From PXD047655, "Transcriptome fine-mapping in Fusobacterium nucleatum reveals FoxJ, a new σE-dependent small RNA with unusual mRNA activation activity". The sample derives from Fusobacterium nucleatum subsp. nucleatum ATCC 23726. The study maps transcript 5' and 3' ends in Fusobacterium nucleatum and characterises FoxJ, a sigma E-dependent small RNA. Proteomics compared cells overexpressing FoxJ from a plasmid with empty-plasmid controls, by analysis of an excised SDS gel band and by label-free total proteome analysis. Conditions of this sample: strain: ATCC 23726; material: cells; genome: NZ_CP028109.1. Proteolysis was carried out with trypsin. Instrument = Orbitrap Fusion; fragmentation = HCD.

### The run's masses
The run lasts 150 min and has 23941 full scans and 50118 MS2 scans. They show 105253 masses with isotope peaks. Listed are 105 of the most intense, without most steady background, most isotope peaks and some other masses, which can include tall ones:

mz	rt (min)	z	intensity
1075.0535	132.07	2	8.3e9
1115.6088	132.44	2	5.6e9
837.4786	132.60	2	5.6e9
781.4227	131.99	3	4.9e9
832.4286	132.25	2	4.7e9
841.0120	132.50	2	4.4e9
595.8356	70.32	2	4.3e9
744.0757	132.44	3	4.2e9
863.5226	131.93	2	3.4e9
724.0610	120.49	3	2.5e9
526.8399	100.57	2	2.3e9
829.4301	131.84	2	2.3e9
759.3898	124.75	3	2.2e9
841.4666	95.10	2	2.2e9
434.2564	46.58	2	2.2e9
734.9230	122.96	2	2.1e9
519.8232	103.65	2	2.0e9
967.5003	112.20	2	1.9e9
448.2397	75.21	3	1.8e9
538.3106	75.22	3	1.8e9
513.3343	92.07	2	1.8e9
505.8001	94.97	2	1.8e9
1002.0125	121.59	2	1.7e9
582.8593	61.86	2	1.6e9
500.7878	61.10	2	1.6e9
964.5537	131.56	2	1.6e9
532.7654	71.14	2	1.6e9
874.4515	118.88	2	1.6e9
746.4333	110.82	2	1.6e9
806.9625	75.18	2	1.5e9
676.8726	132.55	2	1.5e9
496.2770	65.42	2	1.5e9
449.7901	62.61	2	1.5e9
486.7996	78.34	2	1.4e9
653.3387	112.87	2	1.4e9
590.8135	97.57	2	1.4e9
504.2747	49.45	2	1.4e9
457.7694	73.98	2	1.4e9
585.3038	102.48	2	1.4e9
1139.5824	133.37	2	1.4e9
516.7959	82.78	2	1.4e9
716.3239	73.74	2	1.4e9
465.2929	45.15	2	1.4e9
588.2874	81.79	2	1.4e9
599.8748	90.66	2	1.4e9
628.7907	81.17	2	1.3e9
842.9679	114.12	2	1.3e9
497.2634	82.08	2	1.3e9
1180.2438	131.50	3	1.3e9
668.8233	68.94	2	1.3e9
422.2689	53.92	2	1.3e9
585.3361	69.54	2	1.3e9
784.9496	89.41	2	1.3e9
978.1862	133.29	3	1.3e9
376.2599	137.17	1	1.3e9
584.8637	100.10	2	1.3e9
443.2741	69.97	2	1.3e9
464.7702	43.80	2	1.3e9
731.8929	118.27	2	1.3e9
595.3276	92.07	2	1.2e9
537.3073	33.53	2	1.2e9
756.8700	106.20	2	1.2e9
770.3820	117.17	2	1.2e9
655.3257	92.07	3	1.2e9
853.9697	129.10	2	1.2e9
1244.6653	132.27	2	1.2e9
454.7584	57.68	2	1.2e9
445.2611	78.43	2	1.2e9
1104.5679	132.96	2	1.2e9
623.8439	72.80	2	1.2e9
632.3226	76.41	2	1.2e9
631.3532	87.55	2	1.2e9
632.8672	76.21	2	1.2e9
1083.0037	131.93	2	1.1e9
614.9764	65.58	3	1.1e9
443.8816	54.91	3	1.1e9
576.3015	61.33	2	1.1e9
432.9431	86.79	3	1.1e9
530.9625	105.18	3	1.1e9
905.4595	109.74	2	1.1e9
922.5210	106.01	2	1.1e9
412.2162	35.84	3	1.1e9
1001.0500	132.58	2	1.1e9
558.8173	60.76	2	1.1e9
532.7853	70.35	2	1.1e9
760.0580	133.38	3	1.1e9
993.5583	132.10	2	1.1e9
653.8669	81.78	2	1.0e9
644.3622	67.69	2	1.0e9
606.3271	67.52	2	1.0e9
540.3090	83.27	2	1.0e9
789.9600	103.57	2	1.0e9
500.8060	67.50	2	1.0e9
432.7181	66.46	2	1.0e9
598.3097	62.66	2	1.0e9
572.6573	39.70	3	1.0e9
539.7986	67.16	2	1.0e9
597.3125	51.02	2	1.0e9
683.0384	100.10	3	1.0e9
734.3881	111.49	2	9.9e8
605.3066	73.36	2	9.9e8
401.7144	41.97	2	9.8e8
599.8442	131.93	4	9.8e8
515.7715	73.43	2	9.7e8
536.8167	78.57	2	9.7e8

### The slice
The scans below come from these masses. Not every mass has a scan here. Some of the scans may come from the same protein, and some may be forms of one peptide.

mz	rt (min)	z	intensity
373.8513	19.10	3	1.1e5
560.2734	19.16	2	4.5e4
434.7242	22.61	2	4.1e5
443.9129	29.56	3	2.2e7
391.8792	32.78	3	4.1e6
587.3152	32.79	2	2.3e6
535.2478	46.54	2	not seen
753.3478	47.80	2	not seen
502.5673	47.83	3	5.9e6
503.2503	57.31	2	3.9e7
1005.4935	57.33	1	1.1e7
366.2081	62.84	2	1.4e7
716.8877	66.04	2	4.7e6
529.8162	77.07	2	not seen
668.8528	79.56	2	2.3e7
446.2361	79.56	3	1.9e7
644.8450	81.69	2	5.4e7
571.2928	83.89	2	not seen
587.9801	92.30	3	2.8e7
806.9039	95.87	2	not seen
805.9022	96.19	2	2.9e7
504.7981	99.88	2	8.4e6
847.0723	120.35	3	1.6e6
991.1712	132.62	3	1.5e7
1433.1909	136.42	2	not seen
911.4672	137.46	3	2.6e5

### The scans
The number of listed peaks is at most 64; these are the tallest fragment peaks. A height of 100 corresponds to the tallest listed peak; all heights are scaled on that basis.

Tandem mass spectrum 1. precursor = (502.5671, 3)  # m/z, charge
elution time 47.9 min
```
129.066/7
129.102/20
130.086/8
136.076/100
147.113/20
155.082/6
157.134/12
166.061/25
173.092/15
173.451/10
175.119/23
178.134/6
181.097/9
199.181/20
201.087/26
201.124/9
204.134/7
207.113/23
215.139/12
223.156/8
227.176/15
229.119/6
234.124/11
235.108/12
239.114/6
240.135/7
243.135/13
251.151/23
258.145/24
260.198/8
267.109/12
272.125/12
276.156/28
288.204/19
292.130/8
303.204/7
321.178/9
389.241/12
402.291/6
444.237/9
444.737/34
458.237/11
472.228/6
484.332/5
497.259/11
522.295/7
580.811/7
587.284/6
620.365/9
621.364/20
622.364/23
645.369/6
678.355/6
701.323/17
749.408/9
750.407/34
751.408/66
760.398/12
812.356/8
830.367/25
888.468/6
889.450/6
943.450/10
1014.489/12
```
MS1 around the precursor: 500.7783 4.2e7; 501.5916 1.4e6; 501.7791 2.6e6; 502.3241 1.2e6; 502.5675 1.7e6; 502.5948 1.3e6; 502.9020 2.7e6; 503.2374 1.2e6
ID: GAYAEALENEHSSK
Estimated confidence: confident, 99%
Source protein: Glutamyl-tRNA reductase (hemA, D5RAQ4)
Identified fragments: 129.066 (b2), 129.102 (y1-H2O), 130.086 (y1-NH3), 136.076 (immonium Y), 147.113 (y1), 272.125 (AEA internal), 292.130 (b3), 321.178 (y3), 458.237 (y4), 472.228 (y8^2+), 587.284 (y5), 701.323 (y6), 812.356 (y7-H2O), 830.367 (y7), 943.450 (y8), 1014.489 (y9)

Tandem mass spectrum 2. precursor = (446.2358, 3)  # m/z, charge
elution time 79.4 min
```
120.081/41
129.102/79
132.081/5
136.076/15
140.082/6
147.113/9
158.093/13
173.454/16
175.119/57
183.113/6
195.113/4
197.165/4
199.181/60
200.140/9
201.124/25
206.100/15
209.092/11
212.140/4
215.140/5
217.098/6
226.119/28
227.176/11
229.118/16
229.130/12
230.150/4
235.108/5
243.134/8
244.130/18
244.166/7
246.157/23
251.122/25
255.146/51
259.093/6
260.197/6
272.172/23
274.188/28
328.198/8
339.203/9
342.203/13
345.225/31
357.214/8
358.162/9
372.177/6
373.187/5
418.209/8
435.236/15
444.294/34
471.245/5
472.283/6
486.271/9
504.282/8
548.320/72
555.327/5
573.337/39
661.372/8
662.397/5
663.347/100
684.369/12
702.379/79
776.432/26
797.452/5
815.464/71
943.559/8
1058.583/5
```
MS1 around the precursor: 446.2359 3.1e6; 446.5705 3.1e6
ID: MFDKLEEVVAR
Estimated confidence: confident, 99%
Source protein: Peptide chain release factor 1 (prfA, Q8R5W0)
Identified fragments: 120.081 (immonium F), 158.093 (y1-NH3), 175.119 (y1), 229.130 (y2-NH3), 246.157 (y2), 251.122 (a2), 328.198 (y3-NH3), 345.225 (y3), 357.214 (DKL internal), 358.162 (EEV internal), 372.177 (LEE internal), 444.294 (y4), 471.245 (LEEV internal), 472.283 (y8^2+), 504.282 (FDKL internal), 555.327 (y5-H2O), 573.337 (y5), 684.369 (y6-H2O), 702.379 (y6), 797.452 (y7-H2O), 815.464 (y7), 943.559 (y8), 1058.583 (y9)

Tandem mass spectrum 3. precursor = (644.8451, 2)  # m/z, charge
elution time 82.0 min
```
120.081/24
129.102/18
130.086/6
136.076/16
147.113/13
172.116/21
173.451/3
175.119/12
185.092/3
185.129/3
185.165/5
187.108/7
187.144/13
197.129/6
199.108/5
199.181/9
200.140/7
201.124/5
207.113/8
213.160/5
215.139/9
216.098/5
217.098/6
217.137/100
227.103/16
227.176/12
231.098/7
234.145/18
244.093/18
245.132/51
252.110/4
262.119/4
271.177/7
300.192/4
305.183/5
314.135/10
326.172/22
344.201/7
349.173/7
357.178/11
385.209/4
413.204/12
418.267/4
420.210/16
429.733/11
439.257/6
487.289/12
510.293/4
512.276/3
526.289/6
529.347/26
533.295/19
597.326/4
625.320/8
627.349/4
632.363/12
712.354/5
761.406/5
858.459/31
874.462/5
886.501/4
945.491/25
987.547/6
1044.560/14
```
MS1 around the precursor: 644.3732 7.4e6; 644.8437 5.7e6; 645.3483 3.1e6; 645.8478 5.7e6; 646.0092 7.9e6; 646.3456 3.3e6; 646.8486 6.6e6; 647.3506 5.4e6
ID: MLVSPEVLADSK
Estimated confidence: confident, 99%
Source protein: Peptide chain release factor 1 (prfA, Q8R5W0)
Identified fragments: 129.102 (y1-H2O), 130.086 (y1-NH3), 147.113 (y1), 185.092 (SP internal), 185.129 (LA internal), 185.165 (LV-CO internal), 187.108 (VS internal), 199.108 (PE-CO internal), 213.160 (LV internal), 217.137 (a2), 227.103 (PE internal), 234.145 (y2), 245.132 (b2), 300.192 (LVS internal), 314.135 (SPE internal), 326.172 (PEV internal), 344.201 (b3), 349.173 (y3), 413.204 (VSPE internal), 420.210 (y4), 429.733 (y8^2+), 439.257 (PEVL internal), 510.293 (PEVLA internal), 533.295 (y5), 625.320 (PEVLAD internal), 632.363 (y6), 761.406 (y7), 858.459 (y8), 945.491 (y9), 1044.560 (y10)

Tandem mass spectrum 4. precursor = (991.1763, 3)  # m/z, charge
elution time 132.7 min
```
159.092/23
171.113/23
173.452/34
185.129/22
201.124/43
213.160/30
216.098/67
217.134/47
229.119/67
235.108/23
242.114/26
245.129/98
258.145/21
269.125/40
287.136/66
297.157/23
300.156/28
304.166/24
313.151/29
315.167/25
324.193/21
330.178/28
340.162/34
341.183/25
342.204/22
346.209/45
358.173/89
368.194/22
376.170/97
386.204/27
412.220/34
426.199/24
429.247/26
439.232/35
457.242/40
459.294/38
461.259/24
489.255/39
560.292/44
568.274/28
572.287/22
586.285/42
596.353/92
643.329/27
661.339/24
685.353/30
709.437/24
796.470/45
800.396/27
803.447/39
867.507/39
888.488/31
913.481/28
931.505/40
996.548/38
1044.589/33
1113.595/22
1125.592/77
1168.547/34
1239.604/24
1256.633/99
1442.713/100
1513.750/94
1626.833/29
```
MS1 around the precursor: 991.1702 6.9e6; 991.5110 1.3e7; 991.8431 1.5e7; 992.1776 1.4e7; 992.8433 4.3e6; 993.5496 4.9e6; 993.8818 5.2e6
ID: AASGAVEVLATPFMIAWMEEASLHLAQK
Estimated confidence: confident, 99%
Source protein: Fluoroacetyl-CoA-specific thioesterase-like domain-containing protein (HMPREF0397_1564, D5REC9)
Identified fragments: 159.092 (immonium W), 171.113 (AV internal), 185.129 (LA internal), 201.124 (SL internal), 213.160 (VL internal), 216.098 (ASG internal), 217.134 (PF-CO internal), 229.119 (VE internal), 245.129 (PF internal), 258.145 (y2-NH3), 269.125 (b4-H2O), 287.136 (b4), 300.156 (AVE internal), 315.167 (SGAV internal), 324.193 (EVL-H2O internal), 330.178 (a5), 340.162 (b5-H2O), 342.204 (EVL internal), 346.209 (y3), 358.173 (b5), 376.170 (PFM internal), 429.247 (a6), 439.232 (b6-H2O), 457.242 (b6), 459.294 (y4), 489.255 (PFMI internal), 560.292 (PFMIA internal), 568.274 (b7-H2O), 586.285 (b7), 596.353 (y5), 685.353 (b8), 709.437 (y6), 796.470 (y7), 867.507 (y8), 996.548 (y9), 1125.592 (y10), 1239.604 (y11-NH3), 1256.633 (y11), 1442.713 (y12), 1513.750 (y13), 1626.833 (y14)

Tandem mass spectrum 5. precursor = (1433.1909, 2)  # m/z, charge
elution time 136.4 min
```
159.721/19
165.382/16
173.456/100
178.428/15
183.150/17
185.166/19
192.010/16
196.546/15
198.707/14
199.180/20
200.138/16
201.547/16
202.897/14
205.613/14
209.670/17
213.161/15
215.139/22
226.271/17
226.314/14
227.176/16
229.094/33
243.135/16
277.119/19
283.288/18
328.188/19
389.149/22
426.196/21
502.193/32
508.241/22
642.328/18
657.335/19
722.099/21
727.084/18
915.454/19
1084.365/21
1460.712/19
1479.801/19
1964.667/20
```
ID: no peptide assigned

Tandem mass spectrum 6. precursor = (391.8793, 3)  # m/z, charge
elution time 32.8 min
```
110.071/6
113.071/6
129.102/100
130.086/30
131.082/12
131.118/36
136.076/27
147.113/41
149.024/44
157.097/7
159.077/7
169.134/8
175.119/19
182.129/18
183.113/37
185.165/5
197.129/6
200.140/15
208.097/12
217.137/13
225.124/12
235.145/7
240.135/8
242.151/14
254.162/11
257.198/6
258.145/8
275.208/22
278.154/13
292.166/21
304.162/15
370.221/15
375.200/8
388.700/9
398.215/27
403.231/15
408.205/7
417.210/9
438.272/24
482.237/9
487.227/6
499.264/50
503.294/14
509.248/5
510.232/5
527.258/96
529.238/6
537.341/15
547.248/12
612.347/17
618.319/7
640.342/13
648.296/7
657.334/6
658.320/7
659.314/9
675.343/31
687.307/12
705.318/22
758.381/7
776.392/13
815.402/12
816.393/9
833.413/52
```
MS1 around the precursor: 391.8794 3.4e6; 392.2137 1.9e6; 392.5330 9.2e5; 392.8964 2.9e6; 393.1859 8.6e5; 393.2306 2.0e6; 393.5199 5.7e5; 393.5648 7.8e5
ID: LQVGTGDRAEK
Estimated confidence: confident, 99%
Source protein: Peptide chain release factor 1 (prfA, Q8R5W0)
Identified fragments: 129.102 (y1-H2O), 130.086 (y1-NH3), 147.113 (y1), 225.124 (b2-NH3), 242.151 (b2), 258.145 (y2-H2O), 388.700 (y7^2+), 408.205 (y8-H2O^2+), 417.210 (y8^2+), 503.294 (y4), 618.319 (y5), 657.334 (y6-H2O), 658.320 (y6-NH3), 675.343 (y6), 758.381 (y7-H2O), 776.392 (y7), 815.402 (y8-H2O), 816.393 (y8-NH3), 833.413 (y8)

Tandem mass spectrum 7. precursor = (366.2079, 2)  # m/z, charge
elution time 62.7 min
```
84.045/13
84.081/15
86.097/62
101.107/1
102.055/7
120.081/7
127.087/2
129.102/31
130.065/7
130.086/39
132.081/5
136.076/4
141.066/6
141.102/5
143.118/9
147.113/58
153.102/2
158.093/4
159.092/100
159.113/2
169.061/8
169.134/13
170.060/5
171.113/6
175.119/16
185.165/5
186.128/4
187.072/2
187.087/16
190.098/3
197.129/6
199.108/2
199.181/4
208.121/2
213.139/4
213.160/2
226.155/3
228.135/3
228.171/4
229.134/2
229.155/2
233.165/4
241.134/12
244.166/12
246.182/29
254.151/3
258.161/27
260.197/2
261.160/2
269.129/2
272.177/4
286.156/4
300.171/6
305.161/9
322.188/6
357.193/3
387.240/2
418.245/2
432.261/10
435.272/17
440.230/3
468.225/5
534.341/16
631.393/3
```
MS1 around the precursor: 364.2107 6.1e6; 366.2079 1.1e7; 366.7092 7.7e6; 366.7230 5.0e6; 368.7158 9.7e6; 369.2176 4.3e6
ID: unknown

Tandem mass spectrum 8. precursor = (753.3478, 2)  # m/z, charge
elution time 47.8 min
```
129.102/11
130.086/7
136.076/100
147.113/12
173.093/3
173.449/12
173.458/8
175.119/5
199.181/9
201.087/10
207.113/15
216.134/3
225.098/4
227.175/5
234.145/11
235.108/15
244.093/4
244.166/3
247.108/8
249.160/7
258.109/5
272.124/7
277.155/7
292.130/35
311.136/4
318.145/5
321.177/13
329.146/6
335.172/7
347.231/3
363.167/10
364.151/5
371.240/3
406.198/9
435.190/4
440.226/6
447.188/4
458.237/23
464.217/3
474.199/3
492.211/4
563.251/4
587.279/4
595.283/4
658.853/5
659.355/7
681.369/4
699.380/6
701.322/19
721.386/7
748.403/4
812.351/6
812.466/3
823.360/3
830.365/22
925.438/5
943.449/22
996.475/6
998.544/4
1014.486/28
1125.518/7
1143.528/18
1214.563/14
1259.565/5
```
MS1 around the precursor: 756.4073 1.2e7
Same neutral mass as scan 1, in a different charge state and at about the same time. The peaks in common include scan 1's y1, y3, y4, y5, y6, y7, y8 and y9.
ID: GAYAEALENEHSSK
Estimated confidence: confident, 99%
Source protein: Glutamyl-tRNA reductase (hemA, D5RAQ4)
Identified fragments: 129.102 (y1-H2O), 130.086 (y1-NH3), 136.076 (immonium Y), 147.113 (y1), 173.093 (AE-CO internal), 201.087 (AE internal), 207.113 (AY-CO internal), 216.134 (y2-H2O), 225.098 (HS internal), 234.145 (y2), 235.108 (AY internal), 244.093 (EN internal), 272.124 (AEA internal), 292.130 (b3), 321.177 (y3), 335.172 (a4), 363.167 (b4), 364.151 (YAE internal), 435.190 (AYAE internal), 440.226 (y4-H2O), 458.237 (y4), 464.217 (a5), 474.199 (b5-H2O), 492.211 (b5), 563.251 (b6), 587.279 (y5), 701.322 (y6), 812.351 (y7-H2O), 830.365 (y7), 925.438 (y8-H2O), 943.449 (y8), 996.475 (y9-H2O), 1014.486 (y9), 1125.518 (y10-H2O), 1143.528 (y10), 1214.563 (y11)

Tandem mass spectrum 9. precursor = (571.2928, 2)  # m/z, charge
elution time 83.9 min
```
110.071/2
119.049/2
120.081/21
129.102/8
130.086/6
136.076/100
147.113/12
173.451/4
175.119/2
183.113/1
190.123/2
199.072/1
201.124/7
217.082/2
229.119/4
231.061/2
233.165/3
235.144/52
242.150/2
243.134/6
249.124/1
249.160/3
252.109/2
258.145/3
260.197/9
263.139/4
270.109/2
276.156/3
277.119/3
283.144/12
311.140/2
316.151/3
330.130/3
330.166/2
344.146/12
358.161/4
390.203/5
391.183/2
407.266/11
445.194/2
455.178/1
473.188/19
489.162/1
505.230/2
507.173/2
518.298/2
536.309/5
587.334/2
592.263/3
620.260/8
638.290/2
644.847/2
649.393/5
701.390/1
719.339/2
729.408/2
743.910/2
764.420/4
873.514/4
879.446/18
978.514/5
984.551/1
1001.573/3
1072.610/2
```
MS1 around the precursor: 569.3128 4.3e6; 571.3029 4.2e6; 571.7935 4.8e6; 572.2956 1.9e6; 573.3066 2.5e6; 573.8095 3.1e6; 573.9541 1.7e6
ID: YVDDIEFIK
Estimated confidence: confident, 99%
Source protein: Peptide chain release factor 1 (prfA, Q8R5W0)
Identified fragments: 120.081 (immonium F), 129.102 (y1-H2O), 130.086 (y1-NH3), 136.076 (immonium Y), 147.113 (y1), 201.124 (DI-CO internal), 229.119 (DI internal), 231.061 (DD internal), 235.144 (a2), 243.134 (IE internal), 249.124 (EF-CO internal), 260.197 (y2), 263.139 (b2), 277.119 (EF internal), 330.130 (VDD internal), 344.146 (DDI internal), 358.161 (DIE internal), 390.203 (IEF internal), 407.266 (y3), 473.188 (DDIE internal), 505.230 (DIEF internal), 518.298 (y4-H2O), 536.309 (y4), 649.393 (y5), 764.420 (y6), 879.446 (y7), 978.514 (y8)

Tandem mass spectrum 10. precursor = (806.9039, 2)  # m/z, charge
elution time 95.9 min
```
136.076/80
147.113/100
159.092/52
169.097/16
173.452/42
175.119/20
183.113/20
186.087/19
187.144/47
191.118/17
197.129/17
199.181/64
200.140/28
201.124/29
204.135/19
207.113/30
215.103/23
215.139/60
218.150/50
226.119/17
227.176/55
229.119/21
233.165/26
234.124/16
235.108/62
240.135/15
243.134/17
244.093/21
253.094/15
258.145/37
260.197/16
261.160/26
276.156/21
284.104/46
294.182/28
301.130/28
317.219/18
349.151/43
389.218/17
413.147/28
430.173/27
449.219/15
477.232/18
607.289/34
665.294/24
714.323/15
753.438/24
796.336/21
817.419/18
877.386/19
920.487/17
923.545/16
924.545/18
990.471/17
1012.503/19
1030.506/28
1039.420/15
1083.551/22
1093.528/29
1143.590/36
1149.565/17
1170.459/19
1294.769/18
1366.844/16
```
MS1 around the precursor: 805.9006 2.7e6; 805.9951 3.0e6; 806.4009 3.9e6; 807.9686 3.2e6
ID: YANIHDYIMTLEK selected as M+2
Estimated confidence: confident, 99%
Source protein: ABC transporter, ATP-binding protein (HMPREF0397_0955, D5RCM0)
Identified fragments: 136.076 (immonium Y), 147.113 (y1), 207.113 (a2), 235.108 (b2), 258.145 (y2-H2O), 276.156 (y2), 349.151 (b3), 714.323 (b6), 877.386 (b7), 990.471 (b8), 1012.503 (y8), 1149.565 (y9)

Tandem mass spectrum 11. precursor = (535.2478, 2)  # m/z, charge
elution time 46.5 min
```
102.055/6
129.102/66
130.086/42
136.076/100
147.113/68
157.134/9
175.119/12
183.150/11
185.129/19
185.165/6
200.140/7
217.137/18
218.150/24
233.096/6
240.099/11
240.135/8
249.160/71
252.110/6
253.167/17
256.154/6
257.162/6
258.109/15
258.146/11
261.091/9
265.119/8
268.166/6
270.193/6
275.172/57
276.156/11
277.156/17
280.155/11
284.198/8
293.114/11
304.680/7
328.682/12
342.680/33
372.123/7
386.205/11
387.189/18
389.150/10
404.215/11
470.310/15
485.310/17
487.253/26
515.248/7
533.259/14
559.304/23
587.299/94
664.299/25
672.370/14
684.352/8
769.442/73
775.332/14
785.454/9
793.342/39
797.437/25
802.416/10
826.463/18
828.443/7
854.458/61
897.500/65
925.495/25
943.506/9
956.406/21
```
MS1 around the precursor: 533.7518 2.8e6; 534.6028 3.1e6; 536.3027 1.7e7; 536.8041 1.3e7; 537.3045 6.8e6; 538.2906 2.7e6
ID: LYEMEQEK
Estimated confidence: confident, 99%
Source protein: Peptide chain release factor 1 (prfA, Q8R5W0)
Identified fragments: 102.055 (immonium E), 129.102 (y1-H2O), 130.086 (y1-NH3), 136.076 (immonium Y), 147.113 (y1), 249.160 (a2), 258.146 (y2-H2O), 276.156 (y2), 277.156 (b2), 386.205 (y3-H2O), 387.189 (y3-NH3), 389.150 (MEQ internal), 404.215 (y3), 515.248 (y4-H2O), 533.259 (y4), 664.299 (y5), 775.332 (y6-H2O), 793.342 (y6), 956.406 (y7)

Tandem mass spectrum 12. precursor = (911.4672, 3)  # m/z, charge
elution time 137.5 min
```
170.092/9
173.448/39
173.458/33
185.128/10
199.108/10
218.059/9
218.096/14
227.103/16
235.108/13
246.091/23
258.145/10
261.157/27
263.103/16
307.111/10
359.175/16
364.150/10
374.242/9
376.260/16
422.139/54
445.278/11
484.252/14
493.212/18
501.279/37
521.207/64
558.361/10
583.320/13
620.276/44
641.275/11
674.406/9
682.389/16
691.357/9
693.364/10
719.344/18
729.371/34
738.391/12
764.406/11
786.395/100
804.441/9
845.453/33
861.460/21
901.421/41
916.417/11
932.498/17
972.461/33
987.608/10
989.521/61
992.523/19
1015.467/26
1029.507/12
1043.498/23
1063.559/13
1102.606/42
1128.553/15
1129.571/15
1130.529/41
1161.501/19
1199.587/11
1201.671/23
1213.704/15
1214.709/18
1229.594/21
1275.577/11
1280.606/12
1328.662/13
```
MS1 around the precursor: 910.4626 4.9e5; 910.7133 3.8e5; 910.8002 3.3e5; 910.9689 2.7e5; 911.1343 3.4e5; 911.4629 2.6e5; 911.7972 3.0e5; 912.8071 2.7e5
ID: no reliable match

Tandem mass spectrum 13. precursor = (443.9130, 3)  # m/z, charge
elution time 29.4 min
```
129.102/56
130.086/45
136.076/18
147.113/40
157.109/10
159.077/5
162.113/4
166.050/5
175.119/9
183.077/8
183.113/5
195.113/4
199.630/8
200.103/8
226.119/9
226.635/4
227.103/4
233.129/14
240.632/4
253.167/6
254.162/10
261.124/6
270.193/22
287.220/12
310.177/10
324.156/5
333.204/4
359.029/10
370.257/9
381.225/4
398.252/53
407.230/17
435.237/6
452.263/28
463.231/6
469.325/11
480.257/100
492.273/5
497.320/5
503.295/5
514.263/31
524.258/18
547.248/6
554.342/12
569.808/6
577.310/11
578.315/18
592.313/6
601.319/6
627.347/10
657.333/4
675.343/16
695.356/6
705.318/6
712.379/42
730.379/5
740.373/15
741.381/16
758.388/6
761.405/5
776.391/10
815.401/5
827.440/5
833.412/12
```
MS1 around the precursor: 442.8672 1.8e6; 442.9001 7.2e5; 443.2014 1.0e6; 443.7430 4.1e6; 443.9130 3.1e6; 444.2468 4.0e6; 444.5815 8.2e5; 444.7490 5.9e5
Compared with scan 6, the neutral mass is about 156.10 Da heavier. Recurring here: scan 6's y1, y4, y6, y7 and y8. Shifted by that mass: that scan's b2 to 398.252 (b3 here).
ID: RLQVGTGDRAEK
Estimated confidence: confident, 99%
Source protein: Peptide chain release factor 1 (prfA, Q8R5W0)
Identified fragments: 129.102 (y1-H2O), 130.086 (y1-NH3), 147.113 (y1), 199.630 (b3^2+), 253.167 (b2-NH3), 270.193 (b2), 370.257 (a3), 381.225 (b3-NH3), 398.252 (b3), 469.325 (a4), 492.273 (b9^2+), 497.320 (b4), 503.295 (y4), 554.342 (b5), 578.315 (y11-H2O^2+), 592.313 (b11^2+), 657.333 (y6-H2O), 675.343 (y6), 758.388 (y7-H2O), 776.391 (y7), 815.401 (y8-H2O), 827.440 (b8), 833.412 (y8)
Likely interfering peptide: RPPEPYK [z=2] - 254.162 (b2), 310.177 (y2), 407.230 (y3), 480.257 (b4), 577.310 (b5), 730.379 (y6), 740.373 (b6)

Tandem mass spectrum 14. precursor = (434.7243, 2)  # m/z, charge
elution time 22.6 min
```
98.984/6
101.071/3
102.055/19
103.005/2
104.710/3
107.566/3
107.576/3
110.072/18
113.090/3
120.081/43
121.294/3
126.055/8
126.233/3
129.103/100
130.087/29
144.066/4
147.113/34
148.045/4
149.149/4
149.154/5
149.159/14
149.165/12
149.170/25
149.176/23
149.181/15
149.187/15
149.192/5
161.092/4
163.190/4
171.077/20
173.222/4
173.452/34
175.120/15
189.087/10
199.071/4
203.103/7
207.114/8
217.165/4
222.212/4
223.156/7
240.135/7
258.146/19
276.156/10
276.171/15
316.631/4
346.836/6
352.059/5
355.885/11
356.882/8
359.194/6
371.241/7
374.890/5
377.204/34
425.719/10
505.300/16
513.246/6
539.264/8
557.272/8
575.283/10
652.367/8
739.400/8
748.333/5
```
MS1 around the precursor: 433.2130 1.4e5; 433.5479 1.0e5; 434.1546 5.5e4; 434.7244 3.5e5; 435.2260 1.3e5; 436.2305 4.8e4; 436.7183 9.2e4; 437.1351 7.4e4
ID: ESFKTEK
Estimated confidence: confident, 99%
Source protein: Peptide chain release factor 1 (prfA, Q8R5W0)
Identified fragments: 102.055 (a1), 120.081 (immonium F), 129.103 (y1-H2O), 130.087 (y1-NH3), 147.113 (y1), 189.087 (a2), 199.071 (b2-H2O), 258.146 (y2-H2O), 276.156 (y2), 359.194 (y3-H2O), 377.204 (y3), 425.719 (parent-H2O^2+), 505.300 (y4), 575.283 (b5-H2O), 652.367 (y5), 739.400 (y6)

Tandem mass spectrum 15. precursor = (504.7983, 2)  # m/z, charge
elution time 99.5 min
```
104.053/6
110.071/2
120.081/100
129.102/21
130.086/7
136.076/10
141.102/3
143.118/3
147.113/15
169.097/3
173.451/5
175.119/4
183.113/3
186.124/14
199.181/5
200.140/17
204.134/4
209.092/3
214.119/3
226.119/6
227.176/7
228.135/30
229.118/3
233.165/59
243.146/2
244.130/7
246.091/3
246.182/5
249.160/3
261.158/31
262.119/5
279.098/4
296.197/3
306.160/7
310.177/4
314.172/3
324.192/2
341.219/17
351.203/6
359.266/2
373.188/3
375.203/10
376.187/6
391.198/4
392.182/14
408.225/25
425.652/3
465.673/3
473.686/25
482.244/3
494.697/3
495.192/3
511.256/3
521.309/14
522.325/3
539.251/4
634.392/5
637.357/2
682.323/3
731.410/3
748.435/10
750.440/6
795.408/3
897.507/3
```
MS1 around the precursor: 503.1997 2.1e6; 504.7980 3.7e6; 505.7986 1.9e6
ID: FLNIIFNK
Estimated confidence: fairly confident, 95%
Source protein: Glutamyl-tRNA reductase (hemA, D5RAQ4)
Identified fragments: 120.081 (immonium F), 129.102 (y1-H2O), 130.086 (y1-NH3), 147.113 (y1), 199.181 (II-CO internal), 200.140 (LN-CO internal), 227.176 (II internal), 228.135 (LN internal), 233.165 (a2), 243.146 (y2-H2O), 244.130 (y2-NH3), 261.158 (b2), 262.119 (FN internal), 341.219 (LNI internal), 375.203 (b3), 391.198 (y3-NH3), 408.225 (y3), 521.309 (y4), 634.392 (y5), 731.410 (b6-NH3), 748.435 (b6)

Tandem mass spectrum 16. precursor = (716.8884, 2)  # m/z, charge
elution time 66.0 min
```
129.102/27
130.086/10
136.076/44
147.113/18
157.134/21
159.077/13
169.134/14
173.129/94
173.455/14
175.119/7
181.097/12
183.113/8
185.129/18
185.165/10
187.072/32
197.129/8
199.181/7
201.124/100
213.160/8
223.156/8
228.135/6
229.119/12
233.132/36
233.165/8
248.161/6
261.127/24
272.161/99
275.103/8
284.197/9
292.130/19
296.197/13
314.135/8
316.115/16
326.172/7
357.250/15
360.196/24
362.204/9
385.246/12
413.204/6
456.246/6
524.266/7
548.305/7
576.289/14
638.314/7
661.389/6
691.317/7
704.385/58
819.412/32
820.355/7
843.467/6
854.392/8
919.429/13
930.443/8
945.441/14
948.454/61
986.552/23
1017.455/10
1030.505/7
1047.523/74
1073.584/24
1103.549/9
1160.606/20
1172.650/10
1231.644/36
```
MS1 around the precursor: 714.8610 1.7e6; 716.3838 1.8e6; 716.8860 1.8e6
ID: M(+15.99)LVSPEVLADSKK
Estimated confidence: fairly confident, 90%
Source protein: Peptide chain release factor 1 (prfA, Q8R5W0)
Identified fragments: 129.102 (y1-H2O), 130.086 (y1-NH3), 147.113 (y1), 197.129 (b2-CH4SO), 233.132 (a2), 261.127 (b2), 296.197 (b3-CH4SO), 360.196 (b3), 548.305 (y5), 661.389 (y6), 986.552 (y9), 1073.584 (y10), 1172.650 (y11)

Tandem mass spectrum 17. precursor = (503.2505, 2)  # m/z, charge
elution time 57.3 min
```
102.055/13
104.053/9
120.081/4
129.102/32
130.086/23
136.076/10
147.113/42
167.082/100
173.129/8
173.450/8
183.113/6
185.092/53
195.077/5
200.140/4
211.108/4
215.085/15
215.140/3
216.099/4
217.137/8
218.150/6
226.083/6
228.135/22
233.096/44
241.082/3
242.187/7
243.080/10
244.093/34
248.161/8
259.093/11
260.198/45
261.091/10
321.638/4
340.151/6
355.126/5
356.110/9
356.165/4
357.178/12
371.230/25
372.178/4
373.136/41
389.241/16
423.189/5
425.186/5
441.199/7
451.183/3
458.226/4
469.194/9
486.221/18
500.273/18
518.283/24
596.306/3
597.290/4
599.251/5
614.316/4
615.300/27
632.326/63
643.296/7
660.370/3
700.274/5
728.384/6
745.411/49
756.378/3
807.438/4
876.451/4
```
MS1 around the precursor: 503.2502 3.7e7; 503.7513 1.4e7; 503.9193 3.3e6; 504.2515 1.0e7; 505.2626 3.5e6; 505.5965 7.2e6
ID: EMLNEELK
Estimated confidence: confident, 99%
Source protein: Peptide chain release factor 1 (prfA, Q8R5W0)
Identified fragments: 102.055 (a1), 104.053 (immonium M), 129.102 (y1-H2O), 130.086 (y1-NH3), 147.113 (y1), 200.140 (LN-CO internal), 216.099 (NE-CO internal), 226.083 (NE-H2O internal), 228.135 (LN internal), 233.096 (a2), 241.082 (EE-H2O internal), 242.187 (y2-H2O), 243.080 (b2-H2O), 244.093 (NE internal), 259.093 (EE internal), 260.198 (y2), 261.091 (b2), 355.126 (NEE-H2O internal), 356.165 (b3-H2O), 357.178 (LNE internal), 371.230 (y3-H2O), 372.178 (EEL internal), 373.136 (NEE internal), 389.241 (y3), 486.221 (LNEE internal), 500.273 (y4-H2O), 518.283 (y4), 599.251 (b5-H2O), 614.316 (y5-H2O), 615.300 (y5-NH3), 632.326 (y5), 728.384 (y6-NH3), 745.411 (y6), 876.451 (y7)

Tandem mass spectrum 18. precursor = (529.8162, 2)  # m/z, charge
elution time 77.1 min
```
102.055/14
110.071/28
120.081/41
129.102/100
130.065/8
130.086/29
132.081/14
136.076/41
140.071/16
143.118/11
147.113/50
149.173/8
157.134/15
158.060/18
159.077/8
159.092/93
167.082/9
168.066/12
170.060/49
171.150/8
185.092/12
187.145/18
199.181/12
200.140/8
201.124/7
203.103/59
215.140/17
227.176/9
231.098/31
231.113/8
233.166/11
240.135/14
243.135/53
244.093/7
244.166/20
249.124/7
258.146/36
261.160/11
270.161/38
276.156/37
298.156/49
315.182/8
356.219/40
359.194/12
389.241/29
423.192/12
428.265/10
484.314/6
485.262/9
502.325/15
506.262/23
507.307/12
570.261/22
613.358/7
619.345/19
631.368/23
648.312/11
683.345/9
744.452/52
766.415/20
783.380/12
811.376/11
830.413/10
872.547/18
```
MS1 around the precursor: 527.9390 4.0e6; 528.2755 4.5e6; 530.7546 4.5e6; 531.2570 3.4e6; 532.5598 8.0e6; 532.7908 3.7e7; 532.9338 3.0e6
ID: WKIEIIEK
Estimated confidence: confident, 99%
Source protein: Peptide chain release factor 1 (prfA, Q8R5W0)
Identified fragments: 102.055 (immonium E), 129.102 (y1-H2O), 130.086 (y1-NH3), 147.113 (y1), 159.092 (immonium W), 258.146 (y2-H2O), 276.156 (y2), 298.156 (b2-NH3), 315.182 (b2), 356.219 (IEI internal), 389.241 (y3), 428.265 (b3), 484.314 (y4-H2O), 485.262 (EIIE internal), 502.325 (y4), 613.358 (y5-H2O), 631.368 (y5), 744.452 (y6), 872.547 (y7)

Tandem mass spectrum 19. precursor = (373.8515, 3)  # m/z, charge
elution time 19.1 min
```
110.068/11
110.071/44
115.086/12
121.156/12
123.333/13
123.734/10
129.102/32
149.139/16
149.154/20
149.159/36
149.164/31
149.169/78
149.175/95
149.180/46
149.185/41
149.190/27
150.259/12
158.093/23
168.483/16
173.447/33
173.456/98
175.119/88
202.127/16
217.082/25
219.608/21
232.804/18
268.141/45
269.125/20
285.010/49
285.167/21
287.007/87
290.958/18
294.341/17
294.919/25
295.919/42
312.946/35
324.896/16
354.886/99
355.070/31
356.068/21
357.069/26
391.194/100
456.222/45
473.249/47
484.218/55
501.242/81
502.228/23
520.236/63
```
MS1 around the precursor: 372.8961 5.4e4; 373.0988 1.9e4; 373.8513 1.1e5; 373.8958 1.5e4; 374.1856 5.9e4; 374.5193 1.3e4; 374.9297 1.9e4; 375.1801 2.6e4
ID: QRSEVESER
Estimated confidence: confident, 99%
Source protein: Peptide chain release factor 1 (prfA, Q8R5W0)
Identified fragments: 158.093 (y1-NH3), 175.119 (y1), 268.141 (b2-NH3), 285.167 (b2), 391.194 (y3), 473.249 (a4), 484.218 (b4-NH3), 501.242 (b4), 502.228 (y4-H2O), 520.236 (y4)

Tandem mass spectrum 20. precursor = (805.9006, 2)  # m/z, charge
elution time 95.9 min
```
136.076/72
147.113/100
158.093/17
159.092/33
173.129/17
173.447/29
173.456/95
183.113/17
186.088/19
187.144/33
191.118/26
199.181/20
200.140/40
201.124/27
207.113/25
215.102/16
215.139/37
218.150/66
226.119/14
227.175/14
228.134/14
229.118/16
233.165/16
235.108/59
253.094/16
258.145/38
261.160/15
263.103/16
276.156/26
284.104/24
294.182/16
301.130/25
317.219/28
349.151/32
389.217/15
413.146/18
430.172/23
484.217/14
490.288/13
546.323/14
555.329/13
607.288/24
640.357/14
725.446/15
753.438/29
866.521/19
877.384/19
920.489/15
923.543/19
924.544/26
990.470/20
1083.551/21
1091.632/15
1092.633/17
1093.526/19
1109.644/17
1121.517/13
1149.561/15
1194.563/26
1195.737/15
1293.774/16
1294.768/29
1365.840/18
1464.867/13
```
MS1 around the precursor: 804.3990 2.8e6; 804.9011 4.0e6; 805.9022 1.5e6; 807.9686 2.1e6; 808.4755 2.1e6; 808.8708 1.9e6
ID: YANIHDYIMTLEK
Estimated confidence: confident, 99%
Source protein: ABC transporter, ATP-binding protein (HMPREF0397_0955, D5RCM0)
Identified fragments: 136.076 (immonium Y), 147.113 (y1), 207.113 (a2), 235.108 (b2), 258.145 (y2-H2O), 276.156 (y2), 349.151 (b3), 490.288 (y4), 877.384 (b7), 990.470 (b8), 1121.517 (b9), 1149.561 (y9)

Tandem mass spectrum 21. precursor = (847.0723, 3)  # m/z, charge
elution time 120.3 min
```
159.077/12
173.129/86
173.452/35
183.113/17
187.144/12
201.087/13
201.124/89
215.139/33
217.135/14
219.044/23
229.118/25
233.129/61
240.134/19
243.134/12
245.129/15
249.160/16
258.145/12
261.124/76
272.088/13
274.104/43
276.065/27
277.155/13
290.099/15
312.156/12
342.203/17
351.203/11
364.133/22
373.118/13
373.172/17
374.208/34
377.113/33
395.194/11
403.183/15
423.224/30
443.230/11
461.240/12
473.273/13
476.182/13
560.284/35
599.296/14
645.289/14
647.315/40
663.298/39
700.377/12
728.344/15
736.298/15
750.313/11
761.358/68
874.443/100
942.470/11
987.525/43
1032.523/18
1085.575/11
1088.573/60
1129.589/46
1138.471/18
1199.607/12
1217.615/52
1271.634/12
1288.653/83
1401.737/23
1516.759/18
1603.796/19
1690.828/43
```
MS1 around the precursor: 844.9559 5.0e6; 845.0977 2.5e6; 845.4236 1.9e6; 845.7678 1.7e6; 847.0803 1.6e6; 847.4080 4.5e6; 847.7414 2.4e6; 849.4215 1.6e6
ID: no peptide assigned

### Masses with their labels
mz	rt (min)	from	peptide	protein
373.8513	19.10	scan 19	QRSEVESER	prfA
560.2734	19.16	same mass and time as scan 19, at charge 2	QRSEVESER	prfA
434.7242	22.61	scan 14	ESFKTEK	prfA
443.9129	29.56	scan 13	RLQVGTGDRAEK	prfA
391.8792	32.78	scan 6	LQVGTGDRAEK	prfA
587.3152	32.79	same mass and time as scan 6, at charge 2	LQVGTGDRAEK	prfA
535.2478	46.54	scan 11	LYEMEQEK	prfA
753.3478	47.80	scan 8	GAYAEALENEHSSK	hemA
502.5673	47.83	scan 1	GAYAEALENEHSSK	hemA
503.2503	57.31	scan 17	EMLNEELK	prfA
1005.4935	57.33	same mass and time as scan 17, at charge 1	EMLNEELK	prfA
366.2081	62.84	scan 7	no label	-
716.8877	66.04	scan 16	M(+15.99)LVSPEVLADSKK	prfA
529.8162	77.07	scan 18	WKIEIIEK	prfA
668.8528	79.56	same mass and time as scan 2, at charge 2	MFDKLEEVVAR	prfA
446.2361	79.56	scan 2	MFDKLEEVVAR	prfA
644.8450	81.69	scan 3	MLVSPEVLADSK	prfA
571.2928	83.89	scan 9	YVDDIEFIK	prfA
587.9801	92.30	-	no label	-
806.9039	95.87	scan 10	YANIHDYIMTLEK selected as M+2	ABC transporter, ATP-binding protein (D5RCM0)
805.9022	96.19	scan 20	YANIHDYIMTLEK	ABC transporter, ATP-binding protein (D5RCM0)
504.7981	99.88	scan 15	FLNIIFNK	hemA
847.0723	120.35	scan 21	no label	-
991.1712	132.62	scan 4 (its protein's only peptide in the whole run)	AASGAVEVLATPFMIAWMEEASLHLAQK	Fluoroacetyl-CoA-specific thioesterase-like domain-containing protein (D5REC9) (rests on one peptide)
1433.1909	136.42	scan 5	no label	-
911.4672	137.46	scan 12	no label	-

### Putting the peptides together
- Scans 1, 8 and 15: 2 peptides of Glutamyl-tRNA reductase (hemA, D5RAQ4). These scans cover residues 113-134 of its 329 residues.
- Scans 2, 3, 6, 9, 11, 13, 14, 16, 17, 18 and 19: 11 peptides of Peptide chain release factor 1 (prfA, Q8R5W0). These scans cover residues 9-19, 26-38, 62-77, 83-90, 151-158 and 285-313 of its 365 residues.